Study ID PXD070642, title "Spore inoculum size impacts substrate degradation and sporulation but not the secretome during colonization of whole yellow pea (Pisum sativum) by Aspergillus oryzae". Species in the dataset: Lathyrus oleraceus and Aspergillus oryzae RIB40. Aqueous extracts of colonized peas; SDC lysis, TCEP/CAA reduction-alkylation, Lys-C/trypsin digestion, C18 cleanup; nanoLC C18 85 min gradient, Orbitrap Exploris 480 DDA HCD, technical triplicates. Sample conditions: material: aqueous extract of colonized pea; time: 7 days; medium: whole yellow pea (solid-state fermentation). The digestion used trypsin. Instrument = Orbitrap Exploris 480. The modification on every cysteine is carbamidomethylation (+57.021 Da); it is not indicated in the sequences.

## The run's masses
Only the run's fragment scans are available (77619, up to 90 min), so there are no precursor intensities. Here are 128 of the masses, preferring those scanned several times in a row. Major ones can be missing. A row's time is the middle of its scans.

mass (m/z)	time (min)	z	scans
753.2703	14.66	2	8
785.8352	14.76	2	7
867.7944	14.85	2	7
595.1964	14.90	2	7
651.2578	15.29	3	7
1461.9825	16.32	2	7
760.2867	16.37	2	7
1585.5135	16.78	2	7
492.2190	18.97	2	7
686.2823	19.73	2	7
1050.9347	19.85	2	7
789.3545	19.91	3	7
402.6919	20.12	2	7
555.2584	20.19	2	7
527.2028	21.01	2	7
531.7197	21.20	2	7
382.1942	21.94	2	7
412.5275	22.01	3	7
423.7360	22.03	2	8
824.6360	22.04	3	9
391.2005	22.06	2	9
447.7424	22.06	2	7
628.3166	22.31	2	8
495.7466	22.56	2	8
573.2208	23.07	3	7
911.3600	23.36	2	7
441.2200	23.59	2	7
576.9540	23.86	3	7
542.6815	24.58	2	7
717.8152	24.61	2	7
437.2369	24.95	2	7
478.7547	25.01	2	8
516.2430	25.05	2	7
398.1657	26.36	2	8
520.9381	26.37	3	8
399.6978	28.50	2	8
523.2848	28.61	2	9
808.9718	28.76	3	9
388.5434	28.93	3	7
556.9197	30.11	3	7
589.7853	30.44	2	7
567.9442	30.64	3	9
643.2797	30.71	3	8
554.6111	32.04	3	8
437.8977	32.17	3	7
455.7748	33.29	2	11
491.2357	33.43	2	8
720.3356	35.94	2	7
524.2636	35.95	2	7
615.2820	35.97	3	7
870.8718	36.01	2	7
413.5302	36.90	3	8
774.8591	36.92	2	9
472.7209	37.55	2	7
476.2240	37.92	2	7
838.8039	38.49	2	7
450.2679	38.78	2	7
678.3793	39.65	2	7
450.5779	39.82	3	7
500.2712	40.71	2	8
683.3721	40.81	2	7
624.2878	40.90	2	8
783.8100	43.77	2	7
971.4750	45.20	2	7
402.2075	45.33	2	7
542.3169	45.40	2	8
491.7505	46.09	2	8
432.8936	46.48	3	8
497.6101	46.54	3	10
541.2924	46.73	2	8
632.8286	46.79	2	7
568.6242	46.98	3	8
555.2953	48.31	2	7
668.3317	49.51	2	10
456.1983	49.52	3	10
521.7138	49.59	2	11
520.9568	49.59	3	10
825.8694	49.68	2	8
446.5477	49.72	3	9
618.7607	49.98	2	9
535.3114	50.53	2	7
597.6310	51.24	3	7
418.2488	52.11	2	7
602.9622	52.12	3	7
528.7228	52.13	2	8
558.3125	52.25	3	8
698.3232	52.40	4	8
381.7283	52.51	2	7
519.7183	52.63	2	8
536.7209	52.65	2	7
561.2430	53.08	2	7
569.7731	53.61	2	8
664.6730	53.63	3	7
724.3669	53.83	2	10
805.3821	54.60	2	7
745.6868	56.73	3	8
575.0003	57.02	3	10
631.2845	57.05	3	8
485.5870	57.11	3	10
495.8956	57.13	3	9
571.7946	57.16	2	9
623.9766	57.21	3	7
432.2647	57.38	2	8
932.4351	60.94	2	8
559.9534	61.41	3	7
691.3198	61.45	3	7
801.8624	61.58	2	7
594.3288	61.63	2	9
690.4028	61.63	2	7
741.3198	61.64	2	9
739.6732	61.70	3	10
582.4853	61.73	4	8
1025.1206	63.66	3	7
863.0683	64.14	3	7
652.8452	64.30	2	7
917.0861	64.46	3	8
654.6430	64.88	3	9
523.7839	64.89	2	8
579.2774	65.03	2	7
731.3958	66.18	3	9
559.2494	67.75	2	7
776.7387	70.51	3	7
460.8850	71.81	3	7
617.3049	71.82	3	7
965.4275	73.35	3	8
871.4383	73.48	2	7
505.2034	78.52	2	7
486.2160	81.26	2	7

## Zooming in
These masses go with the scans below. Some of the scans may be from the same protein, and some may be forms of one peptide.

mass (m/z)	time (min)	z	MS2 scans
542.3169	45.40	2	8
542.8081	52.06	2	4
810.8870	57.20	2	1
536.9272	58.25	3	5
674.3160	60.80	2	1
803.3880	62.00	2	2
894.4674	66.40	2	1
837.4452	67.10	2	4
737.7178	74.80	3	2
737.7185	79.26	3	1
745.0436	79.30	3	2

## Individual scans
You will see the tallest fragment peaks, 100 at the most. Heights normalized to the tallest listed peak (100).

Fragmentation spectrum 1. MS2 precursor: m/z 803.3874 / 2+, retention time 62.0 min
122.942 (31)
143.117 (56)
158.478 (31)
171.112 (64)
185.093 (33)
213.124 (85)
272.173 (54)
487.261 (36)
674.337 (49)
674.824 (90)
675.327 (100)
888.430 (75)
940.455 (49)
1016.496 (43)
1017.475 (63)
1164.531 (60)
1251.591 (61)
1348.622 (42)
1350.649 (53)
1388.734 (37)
Peptide candidates:
- AVSPSFEDVWSQ[Deamidated]PR, medium
Matched peaks: 143.117 a2, 171.112 b2, 185.093 internal SP, 272.173 y2, 674.337 y5, 674.824 y11(2+), 675.327 y11(2+) iso1, 888.430 y7, 1017.475 y8, 1164.531 y9, 1251.591 y10, 1348.622 y11

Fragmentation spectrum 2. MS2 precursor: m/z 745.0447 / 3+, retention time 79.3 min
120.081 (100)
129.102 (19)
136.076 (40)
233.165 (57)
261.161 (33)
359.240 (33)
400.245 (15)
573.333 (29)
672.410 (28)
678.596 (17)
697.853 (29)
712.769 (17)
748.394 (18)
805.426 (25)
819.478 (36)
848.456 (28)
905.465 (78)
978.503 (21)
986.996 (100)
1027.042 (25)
Peptide candidates:
- LFYNSLTPAEQQFVVDAIR + a sodium ion in place of a proton (+21.982 Da) (site open), low
Matched peaks: 120.081 immonium F, 136.076 immonium Y, 233.165 a2, 261.161 b2, 359.240 y3, 573.333 y5, 672.410 y6, 697.853 y12(2+), 748.394 y13(2+), 819.478 y7, 848.456 y15(2+), 905.465 y16(2+), 986.996 y17(2+)

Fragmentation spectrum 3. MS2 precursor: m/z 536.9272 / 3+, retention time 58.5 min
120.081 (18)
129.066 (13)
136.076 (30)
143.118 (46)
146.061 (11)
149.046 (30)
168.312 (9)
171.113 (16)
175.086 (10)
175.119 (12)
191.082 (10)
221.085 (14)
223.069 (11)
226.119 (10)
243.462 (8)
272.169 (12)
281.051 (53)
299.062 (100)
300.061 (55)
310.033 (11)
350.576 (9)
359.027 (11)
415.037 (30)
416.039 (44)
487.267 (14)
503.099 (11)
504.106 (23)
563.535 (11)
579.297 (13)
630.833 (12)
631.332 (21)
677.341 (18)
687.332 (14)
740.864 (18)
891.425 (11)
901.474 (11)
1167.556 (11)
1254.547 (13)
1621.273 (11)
Peptide candidates:
- AVSPSFEDVW[Trp->Kynurenin]SQPR, fairly high
Matched peaks: 120.081 immonium F, 143.118 a2, 171.113 b2, 175.119 y1, 272.169 y2, 487.267 y4, 677.341 y5, 891.425 y7, 1167.556 y9

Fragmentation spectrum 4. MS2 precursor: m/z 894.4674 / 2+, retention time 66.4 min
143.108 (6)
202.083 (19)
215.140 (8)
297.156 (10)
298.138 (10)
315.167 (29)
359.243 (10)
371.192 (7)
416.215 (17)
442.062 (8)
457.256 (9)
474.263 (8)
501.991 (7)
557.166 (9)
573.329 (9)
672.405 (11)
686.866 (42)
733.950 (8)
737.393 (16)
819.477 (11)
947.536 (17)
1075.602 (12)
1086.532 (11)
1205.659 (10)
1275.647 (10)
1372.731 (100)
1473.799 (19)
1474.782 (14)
Peptide candidates:
- NSLTPAEQQFVVDAIR, high
Matched peaks: 202.083 b2, 215.140 internal LT, 297.156 b3-18, 298.138 b3-17, 315.167 b3, 359.243 y3, 416.215 b4, 474.263 y4, 573.329 y5, 672.405 y6, 686.866 y12(2+), 737.393 y13(2+), 819.477 y7, 947.536 y8, 1075.602 y9, 1372.731 y12, 1473.799 y13

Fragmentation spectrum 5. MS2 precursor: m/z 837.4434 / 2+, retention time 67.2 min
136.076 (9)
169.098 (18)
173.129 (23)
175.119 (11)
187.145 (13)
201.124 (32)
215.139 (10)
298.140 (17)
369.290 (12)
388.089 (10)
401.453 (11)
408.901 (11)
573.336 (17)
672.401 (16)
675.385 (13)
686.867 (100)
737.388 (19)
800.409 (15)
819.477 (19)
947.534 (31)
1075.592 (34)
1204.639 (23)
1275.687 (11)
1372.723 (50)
Compared with scan 4, the neutral mass is about 114.05 Da lighter. Shared peaks include scan 4's y5, y6, y7, y8, y9, y12, y12(2+) and y13(2+). Shifted by that mass: scan 4's b3 to 201.124 (b2 here).
Peptide candidates:
- SLTPAEQQFVVDAIR, high
Matched peaks: 169.098 internal PA, 173.129 a2, 175.119 y1, 187.145 internal LT-28, 201.124 b2, 215.139 internal LT, 298.140 internal PAE, 573.336 y5, 672.401 y6, 686.867 y12(2+), 737.388 y13(2+), 819.477 y7, 947.534 y8, 1075.592 y9, 1204.639 y10, 1275.687 y11, 1372.723 y12

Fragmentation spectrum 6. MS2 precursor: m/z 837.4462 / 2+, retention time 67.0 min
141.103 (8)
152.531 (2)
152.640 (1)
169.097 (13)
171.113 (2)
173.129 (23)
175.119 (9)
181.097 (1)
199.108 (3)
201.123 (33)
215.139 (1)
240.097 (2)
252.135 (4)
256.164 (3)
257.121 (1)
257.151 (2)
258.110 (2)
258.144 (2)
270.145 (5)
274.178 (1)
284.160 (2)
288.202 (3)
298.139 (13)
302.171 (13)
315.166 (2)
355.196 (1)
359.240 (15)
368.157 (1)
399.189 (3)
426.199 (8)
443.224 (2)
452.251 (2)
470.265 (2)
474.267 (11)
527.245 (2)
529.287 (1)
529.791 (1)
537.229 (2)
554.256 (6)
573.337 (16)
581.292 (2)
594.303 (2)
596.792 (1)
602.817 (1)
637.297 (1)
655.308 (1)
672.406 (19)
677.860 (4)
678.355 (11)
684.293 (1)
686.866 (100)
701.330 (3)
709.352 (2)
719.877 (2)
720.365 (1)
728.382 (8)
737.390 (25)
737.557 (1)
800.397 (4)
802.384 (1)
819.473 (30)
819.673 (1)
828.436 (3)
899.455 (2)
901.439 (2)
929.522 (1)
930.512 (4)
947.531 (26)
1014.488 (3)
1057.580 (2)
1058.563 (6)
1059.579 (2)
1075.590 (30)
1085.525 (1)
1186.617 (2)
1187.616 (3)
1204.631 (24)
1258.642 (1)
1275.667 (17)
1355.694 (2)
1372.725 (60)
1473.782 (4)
Same precursor as scan 5 and at about the same time. Recurring here: that scan's y7, y8, y9, y10, y11, y12, y12(2+) and y13(2+).
Peptide candidates:
- SLTPAEQQFVVDAIR, high
Matched peaks: 141.103 internal PA-28, 169.097 internal PA, 171.113 internal TP-28, 173.129 a2, 175.119 y1, 181.097 internal TP-18, 199.108 internal TP, 201.123 b2, 215.139 internal LT, 240.097 internal EQ-18, 252.135 internal TPA-18, 258.110 internal EQ, 270.145 internal TPA, 274.178 a3, 284.160 b3-18, 288.202 y2, 298.139 internal PAE, 302.171 b3, 359.240 y3, 399.189 internal TPAE, 426.199 internal PAEQ, 452.251 b5-18, 470.265 b5, 474.267 y4, 529.287 y9-18(2+), 529.791 y9-17(2+), 554.256 internal PAEQQ, 573.337 y5, 581.292 b6-18, 594.303 y10-17(2+), 602.817 y10(2+), 672.406 y6, 677.860 y12-18(2+), 678.355 y12-17(2+), 686.866 y12(2+), 701.330 internal PAEQQF, 709.352 b7-18, 728.382 y13-18(2+), 737.390 y13(2+), 819.473 y7, 828.436 precursor-18(2+), 929.522 y8-18, 930.512 y8-17, 947.531 y8, 1057.580 y9-18, 1058.563 y9-17, 1075.590 y9, 1186.617 y10-18, 1187.616 y10-17, 1204.631 y10, 1258.642 y11-17, 1275.667 y11, 1355.694 y12-17, 1372.725 y12, 1473.782 y13

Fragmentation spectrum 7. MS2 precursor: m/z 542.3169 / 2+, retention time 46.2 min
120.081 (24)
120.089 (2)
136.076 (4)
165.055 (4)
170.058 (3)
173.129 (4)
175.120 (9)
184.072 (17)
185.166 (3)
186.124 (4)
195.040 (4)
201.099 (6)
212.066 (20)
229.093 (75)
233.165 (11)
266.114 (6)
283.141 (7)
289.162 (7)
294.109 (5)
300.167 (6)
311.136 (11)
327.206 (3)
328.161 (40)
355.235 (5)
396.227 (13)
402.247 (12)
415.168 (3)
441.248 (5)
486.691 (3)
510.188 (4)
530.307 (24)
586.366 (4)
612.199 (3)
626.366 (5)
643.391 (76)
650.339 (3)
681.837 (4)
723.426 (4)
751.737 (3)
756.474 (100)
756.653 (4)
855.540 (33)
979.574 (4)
Peptide candidates:
- NNVIIQLNR, high
Matched peaks: 175.120 y1, 201.099 a2, 212.066 b2-17, 229.093 b2, 289.162 y2, 300.167 a3, 311.136 b3-17, 327.206 internal NVI, 328.161 b3, 355.235 internal IIQ, 402.247 y3, 441.248 b4, 530.307 y4, 626.366 y5-17, 643.391 y5, 756.474 y6, 855.540 y7

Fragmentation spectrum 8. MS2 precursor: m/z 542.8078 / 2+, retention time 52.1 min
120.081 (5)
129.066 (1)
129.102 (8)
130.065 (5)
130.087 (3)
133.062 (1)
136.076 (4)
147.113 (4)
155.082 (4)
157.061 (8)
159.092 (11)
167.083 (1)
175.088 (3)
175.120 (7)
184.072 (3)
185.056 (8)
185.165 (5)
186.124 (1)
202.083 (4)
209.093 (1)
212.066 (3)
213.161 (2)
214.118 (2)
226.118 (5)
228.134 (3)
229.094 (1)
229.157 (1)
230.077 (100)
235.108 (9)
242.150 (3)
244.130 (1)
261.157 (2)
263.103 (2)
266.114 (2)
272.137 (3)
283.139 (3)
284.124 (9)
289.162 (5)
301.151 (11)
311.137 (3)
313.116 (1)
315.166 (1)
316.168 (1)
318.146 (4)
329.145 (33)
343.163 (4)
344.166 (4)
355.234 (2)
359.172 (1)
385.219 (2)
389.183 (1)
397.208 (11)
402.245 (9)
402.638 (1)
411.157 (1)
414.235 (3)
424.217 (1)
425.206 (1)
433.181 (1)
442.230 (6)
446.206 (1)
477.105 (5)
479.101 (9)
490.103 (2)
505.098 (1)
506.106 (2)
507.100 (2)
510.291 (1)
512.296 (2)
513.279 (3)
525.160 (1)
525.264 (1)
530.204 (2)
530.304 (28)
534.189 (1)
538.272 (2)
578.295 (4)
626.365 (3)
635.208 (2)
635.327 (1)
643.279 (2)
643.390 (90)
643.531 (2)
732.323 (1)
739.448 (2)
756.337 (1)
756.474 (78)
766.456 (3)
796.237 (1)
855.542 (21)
Against scan 7, the neutral mass is about 0.98 Da heavier. The peaks in common include that scan's y1, y2, y3, y4, y5, y6 and y7. Moved by the same mass: scan 7's b2 to 230.077, b3 to 329.145, b4 to 442.230.
Peptide candidates:
- NN[Deamidated]VIIQLNR, low
- N[Deamidated]NVIIQLNR, low
These differ only in where the modification sits.
Matched peaks, assuming the first: 175.120 y1, 185.165 internal VI-28, 202.083 a2, 212.066 b2-18, 213.161 internal VI, 228.134 internal LN, 230.077 b2, 242.150 internal IQ, 272.137 y2-17, 289.162 y2, 301.151 a3, 311.137 b3-18, 329.145 b3, 355.234 internal IIQ, 385.219 y3-17, 402.245 y3, 414.235 a4, 424.217 b4-18, 425.206 b4-17, 442.230 b4, 512.296 y4-18, 513.279 y4-17, 530.304 y4, 626.365 y5-17, 643.390 y5, 739.448 y6-17, 756.474 y6, 855.542 y7

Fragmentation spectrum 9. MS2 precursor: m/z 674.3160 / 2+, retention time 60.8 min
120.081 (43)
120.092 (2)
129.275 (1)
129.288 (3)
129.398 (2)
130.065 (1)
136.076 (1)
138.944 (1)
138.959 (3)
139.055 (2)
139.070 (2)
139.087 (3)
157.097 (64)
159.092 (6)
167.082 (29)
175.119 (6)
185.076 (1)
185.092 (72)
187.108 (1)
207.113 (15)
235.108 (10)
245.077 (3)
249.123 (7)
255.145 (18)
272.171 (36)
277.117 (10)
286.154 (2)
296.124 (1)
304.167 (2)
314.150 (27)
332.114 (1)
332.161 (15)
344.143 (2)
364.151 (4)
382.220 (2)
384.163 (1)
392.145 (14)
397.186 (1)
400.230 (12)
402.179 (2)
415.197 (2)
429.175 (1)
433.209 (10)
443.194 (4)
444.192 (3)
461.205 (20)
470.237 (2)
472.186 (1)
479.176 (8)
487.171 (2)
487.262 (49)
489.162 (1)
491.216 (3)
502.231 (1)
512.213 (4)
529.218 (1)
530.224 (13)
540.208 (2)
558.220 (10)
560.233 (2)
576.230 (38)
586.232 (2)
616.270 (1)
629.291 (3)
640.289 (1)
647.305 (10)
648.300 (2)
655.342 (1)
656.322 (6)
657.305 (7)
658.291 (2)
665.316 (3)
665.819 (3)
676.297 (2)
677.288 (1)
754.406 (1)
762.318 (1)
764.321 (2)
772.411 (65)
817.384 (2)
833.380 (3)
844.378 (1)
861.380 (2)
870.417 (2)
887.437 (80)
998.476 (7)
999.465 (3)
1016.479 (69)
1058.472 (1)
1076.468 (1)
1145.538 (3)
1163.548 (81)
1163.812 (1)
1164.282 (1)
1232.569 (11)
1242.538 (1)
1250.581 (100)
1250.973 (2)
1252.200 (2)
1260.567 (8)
Against scan 3, the neutral mass is about 261.14 Da lighter. The peaks in common include that scan's y1, y2 and y4.
Peptide candidates:
- PSFEDVWSQPR, high
Matched peaks: 120.081 immonium F, 157.097 a2, 159.092 immonium W, 167.082 b2-18, 175.119 y1, 185.092 b2, 207.113 internal SF-28, 235.108 internal SF, 245.077 internal ED, 249.123 internal FE-28, 255.145 y2-17, 272.171 y2, 277.117 internal FE, 286.154 internal VW, 304.167 a3, 314.150 b3-18, 332.161 b3, 344.143 internal EDV, 364.151 internal SFE, 382.220 y3-18, 392.145 internal FED, 400.230 y3, 402.179 internal WSQ, 433.209 a4, 443.194 b4-18, 461.205 b4, 470.237 y4-17, 479.176 internal SFED, 487.262 y4, 491.216 internal FEDV, 530.224 internal EDVW, 558.220 b5-18, 576.230 b5, 656.322 y5-17, 665.316 precursor-18(2+), 665.819 precursor-18(2+) iso1, 754.406 y6-18, 772.411 y6, 833.380 a7, 861.380 b7, 870.417 y7-17, 887.437 y7, 998.476 y8-18, 1016.479 y8, 1076.468 b9, 1145.538 y9-18, 1163.548 y9, 1232.569 y10-18, 1250.581 y10

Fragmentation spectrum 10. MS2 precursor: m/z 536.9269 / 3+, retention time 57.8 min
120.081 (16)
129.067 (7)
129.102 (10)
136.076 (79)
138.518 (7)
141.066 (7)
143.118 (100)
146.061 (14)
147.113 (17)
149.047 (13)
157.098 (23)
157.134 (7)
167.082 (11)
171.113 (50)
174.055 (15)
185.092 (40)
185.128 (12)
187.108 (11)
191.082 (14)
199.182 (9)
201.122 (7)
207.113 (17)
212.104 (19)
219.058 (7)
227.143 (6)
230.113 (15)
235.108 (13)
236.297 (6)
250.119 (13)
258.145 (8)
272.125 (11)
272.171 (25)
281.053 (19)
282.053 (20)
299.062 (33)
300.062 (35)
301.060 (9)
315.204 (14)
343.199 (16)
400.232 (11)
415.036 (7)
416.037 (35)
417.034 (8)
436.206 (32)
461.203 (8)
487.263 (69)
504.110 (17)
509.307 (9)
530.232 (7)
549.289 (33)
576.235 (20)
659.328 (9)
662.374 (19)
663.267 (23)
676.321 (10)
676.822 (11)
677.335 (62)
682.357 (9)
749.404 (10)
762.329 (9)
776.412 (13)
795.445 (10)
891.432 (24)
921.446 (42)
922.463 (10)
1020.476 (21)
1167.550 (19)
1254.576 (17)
Same precursor as scan 3. Recurring here: scan 3's b2, y2, y4, y5, y7 and y9.
Peptide candidates:
- AVSPSFEDVW[Trp->Kynurenin]SQPR, fairly high
Matched peaks: 120.081 immonium F, 143.118 a2, 171.113 b2, 258.145 b3, 272.125 internal SPS, 272.171 y2, 400.232 y3, 461.203 internal PSFE, 487.263 y4, 576.235 internal PSFED, 659.328 y5-18, 676.321 y11(2+), 676.822 y11(2+) iso1, 677.335 y5, 776.412 y6, 891.432 y7, 1020.476 y8, 1167.550 y9, 1254.576 y10

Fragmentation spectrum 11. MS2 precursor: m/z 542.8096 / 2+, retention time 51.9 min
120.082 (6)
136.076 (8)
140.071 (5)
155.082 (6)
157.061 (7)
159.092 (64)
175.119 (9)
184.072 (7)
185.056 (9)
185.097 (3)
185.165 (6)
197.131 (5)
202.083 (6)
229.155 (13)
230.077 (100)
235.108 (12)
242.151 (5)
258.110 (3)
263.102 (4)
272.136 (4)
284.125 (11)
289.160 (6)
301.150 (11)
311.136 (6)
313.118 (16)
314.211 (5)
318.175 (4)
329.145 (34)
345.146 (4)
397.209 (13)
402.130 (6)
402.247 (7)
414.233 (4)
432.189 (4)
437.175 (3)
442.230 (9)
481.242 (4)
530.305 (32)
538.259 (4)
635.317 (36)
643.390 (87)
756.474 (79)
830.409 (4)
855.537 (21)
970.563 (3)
Relative to scan 7, the neutral mass is about 0.99 Da heavier. The peaks in common include that scan's y1, y2, y3, y4, y5, y6 and y7. Shifted by that mass: that scan's b2 to 230.077, b3 to 329.145, b4 to 442.230.
Peptide candidates:
- NN[Deamidated]VIIQLNR, fairly high
- N[Deamidated]NVIIQLNR, very low
These differ only in where the modification sits.
Matched peaks, assuming the first: 175.119 y1, 202.083 a2, 230.077 b2, 242.151 internal IQ, 272.136 y2-17, 289.160 y2, 301.150 a3, 311.136 b3-18, 329.145 b3, 402.247 y3, 414.233 a4, 442.230 b4, 530.305 y4, 643.390 y5, 756.474 y6, 855.537 y7, 970.563 y8

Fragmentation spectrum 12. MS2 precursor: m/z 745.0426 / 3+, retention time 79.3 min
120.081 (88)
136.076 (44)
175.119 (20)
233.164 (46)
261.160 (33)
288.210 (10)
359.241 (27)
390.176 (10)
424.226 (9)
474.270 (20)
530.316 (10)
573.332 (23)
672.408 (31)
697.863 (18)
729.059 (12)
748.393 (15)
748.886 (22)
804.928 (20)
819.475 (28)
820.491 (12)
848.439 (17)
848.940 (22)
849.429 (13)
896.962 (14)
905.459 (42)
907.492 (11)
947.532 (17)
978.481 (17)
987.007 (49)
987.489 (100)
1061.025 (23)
Against scan 4, the neutral mass is about 445.19 Da heavier. The peaks in common include that scan's y3, y4, y5, y6, y7 and y8.
Peptide candidates:
- LFYNSLTPAEQQFVVDAIR + a sodium ion in place of a proton (+21.982 Da) (site open), fairly high
Matched peaks: 120.081 immonium F, 136.076 immonium Y, 175.119 y1, 233.164 a2, 261.160 b2, 359.241 y3, 424.226 b3, 474.270 y4, 573.332 y5, 672.408 y6, 697.863 y12(2+), 748.393 y13(2+), 804.928 y14(2+), 819.475 y7, 848.439 y15(2+), 848.940 y15(2+) iso1, 896.962 y16-17(2+), 905.459 y16(2+), 947.532 y8, 978.481 y17-17(2+), 987.007 y17(2+)

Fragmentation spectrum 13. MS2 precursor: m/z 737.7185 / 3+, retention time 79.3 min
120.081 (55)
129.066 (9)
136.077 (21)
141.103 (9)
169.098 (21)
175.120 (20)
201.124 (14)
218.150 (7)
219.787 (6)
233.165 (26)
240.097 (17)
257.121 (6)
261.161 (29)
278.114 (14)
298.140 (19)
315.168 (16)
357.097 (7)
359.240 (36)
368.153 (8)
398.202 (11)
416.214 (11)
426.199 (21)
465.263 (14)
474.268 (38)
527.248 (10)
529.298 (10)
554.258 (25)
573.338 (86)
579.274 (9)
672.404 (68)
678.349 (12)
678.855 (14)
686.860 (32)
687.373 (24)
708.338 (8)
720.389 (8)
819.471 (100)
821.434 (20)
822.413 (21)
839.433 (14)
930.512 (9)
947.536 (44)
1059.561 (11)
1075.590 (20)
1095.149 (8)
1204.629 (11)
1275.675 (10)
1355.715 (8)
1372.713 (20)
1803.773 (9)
Relative to scan 12, the neutral mass is about 21.97 Da lighter. Shared peaks include that scan's b2, y1, y3, y4, y5, y6, y7 and y8.
Peptide candidates:
- LFYNSLTPAEQQFVVDAIR, high
Matched peaks: 120.081 immonium F, 136.077 immonium Y, 141.103 internal PA-28, 169.098 internal PA, 175.120 y1, 201.124 internal SL, 233.165 a2, 261.161 b2, 278.114 internal YN, 298.140 internal PAE, 315.168 internal NSL, 359.240 y3, 416.214 internal NSLT, 426.199 internal PAEQ, 465.263 y8-18(2+), 474.268 y4, 529.298 y9-18(2+), 554.258 internal PAEQQ, 573.338 y5, 672.404 y6, 678.349 y12-17(2+), 678.855 y12-17(2+) iso1, 686.860 y12(2+), 819.471 y7, 821.434 b7-18, 822.413 b7-17, 839.433 b7, 930.512 y8-17, 947.536 y8, 1075.590 y9, 1204.629 y10, 1275.675 y11, 1355.715 y12-17, 1372.713 y12

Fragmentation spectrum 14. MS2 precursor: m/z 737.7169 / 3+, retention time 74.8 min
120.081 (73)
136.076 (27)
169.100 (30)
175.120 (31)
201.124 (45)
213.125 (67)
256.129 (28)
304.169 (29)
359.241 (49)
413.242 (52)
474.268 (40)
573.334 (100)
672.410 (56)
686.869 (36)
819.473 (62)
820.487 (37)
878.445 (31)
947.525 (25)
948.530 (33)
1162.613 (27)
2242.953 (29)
The same precursor as scan 13, but 4 min earlier. The peaks in common include that scan's y1, y3, y4, y5, y6, y7, y8 and y12(2+).
Peptide candidates:
- LFYNSLTPAEQQFVVDAIR, fairly high
Matched peaks: 120.081 immonium F, 136.076 immonium Y, 175.120 y1, 201.124 internal SL, 359.241 y3, 474.268 y4, 573.334 y5, 672.410 y6, 686.869 y12(2+), 819.473 y7, 947.525 y8

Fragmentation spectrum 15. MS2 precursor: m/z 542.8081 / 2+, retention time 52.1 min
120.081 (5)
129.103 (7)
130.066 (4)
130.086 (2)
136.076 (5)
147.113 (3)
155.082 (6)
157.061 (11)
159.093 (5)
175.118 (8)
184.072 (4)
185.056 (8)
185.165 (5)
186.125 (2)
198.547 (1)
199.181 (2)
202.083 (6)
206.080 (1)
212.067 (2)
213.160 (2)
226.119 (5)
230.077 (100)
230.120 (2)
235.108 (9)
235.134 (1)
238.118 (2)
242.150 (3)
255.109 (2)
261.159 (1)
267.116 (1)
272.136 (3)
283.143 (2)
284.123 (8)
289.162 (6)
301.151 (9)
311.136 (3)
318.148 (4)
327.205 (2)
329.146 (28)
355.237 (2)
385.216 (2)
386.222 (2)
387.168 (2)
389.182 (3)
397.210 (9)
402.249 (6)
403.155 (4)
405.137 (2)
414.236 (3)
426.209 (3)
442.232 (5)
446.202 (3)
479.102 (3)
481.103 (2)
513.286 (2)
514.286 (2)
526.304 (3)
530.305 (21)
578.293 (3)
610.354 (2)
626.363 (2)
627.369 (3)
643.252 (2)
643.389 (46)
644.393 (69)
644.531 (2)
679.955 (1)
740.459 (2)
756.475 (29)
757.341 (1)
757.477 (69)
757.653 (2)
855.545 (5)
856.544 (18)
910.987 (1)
The same precursor as scan 11 and at about the same time. Shared peaks include that scan's b4, y1, y2, y3, y4, y5, y6 and y7.
Peptide candidates:
- NN[Deamidated]VIIQLNR, low
- N[Deamidated]NVIIQLNR, low
These differ only in where the modification sits.
Matched peaks, assuming the first: 175.118 y1, 185.165 internal VI-28, 202.083 a2, 212.067 b2-18, 213.160 internal VI, 230.077 b2, 242.150 internal IQ, 272.136 y2-17, 289.162 y2, 301.151 a3, 311.136 b3-18, 329.146 b3, 355.237 internal IIQ, 385.216 y3-17, 402.249 y3, 414.236 a4, 442.232 b4, 530.305 y4, 626.363 y5-17, 643.389 y5, 756.475 y6, 855.545 y7

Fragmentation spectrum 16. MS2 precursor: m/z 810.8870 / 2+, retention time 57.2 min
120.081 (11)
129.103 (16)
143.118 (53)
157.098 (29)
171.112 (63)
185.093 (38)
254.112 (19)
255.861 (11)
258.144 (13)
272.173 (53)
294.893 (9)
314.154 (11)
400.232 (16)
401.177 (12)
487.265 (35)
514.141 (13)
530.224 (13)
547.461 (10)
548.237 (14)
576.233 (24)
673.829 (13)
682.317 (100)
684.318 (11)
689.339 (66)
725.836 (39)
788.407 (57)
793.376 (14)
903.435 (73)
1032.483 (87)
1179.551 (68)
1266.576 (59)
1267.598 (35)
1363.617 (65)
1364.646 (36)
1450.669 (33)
Compared with scan 3, this peptide measures about 12.00 Da heavier. Shared peaks include scan 3's b2, y2 and y4. Moved by the same mass: scan 3's y5 to 689.339, y7 to 903.435, y9 to 1179.551.
Peptide candidates:
- AVSPSFEDVW[Oxidation]SQPR, fairly high
Matched peaks: 120.081 immonium F, 143.118 a2, 157.098 internal SP-28, 171.112 b2, 185.093 internal SP, 258.144 b3, 272.173 y2, 400.232 y3, 487.265 y4, 576.233 internal PSFED, 682.317 y11(2+), 689.339 y5, 725.836 y12(2+), 788.407 y6, 903.435 y7, 1032.483 y8, 1179.551 y9, 1266.576 y10, 1363.617 y11, 1450.669 y12

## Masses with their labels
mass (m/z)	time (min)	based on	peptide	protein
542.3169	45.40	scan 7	NNVIIQLNR	catB
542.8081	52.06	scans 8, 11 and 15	NN[Deamidated]VIIQLNR (site uncertain)	catB
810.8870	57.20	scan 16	AVSPSFEDVW[Oxidation]SQPR	catB
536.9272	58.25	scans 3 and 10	AVSPSFEDVW[Trp->Kynurenin]SQPR	catB
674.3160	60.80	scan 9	PSFEDVWSQPR	catB
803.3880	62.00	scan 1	AVSPSFEDVWSQ[Deamidated]PR (uncertain)	catB, if the peptide is right
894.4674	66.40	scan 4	NSLTPAEQQFVVDAIR	catB
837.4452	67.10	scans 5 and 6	SLTPAEQQFVVDAIR	catB
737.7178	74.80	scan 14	LFYNSLTPAEQQFVVDAIR	catB
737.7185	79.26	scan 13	LFYNSLTPAEQQFVVDAIR	catB
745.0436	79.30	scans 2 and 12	LFYNSLTPAEQQFVVDAIR and a sodium ion in place of a proton (+21.982 Da), position not fixed by the fragments	catB

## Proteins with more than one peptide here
- Scans 3, 4, 5, 6, 7, 8, 9, 10, 11, 12, 13, 14, 15 and 16: 6 peptides of Catalase B (catB, Q877A8). These scans cover residues 469-501 and 514-522 of its 725 residues. Scans 1 and 2 may belong here too.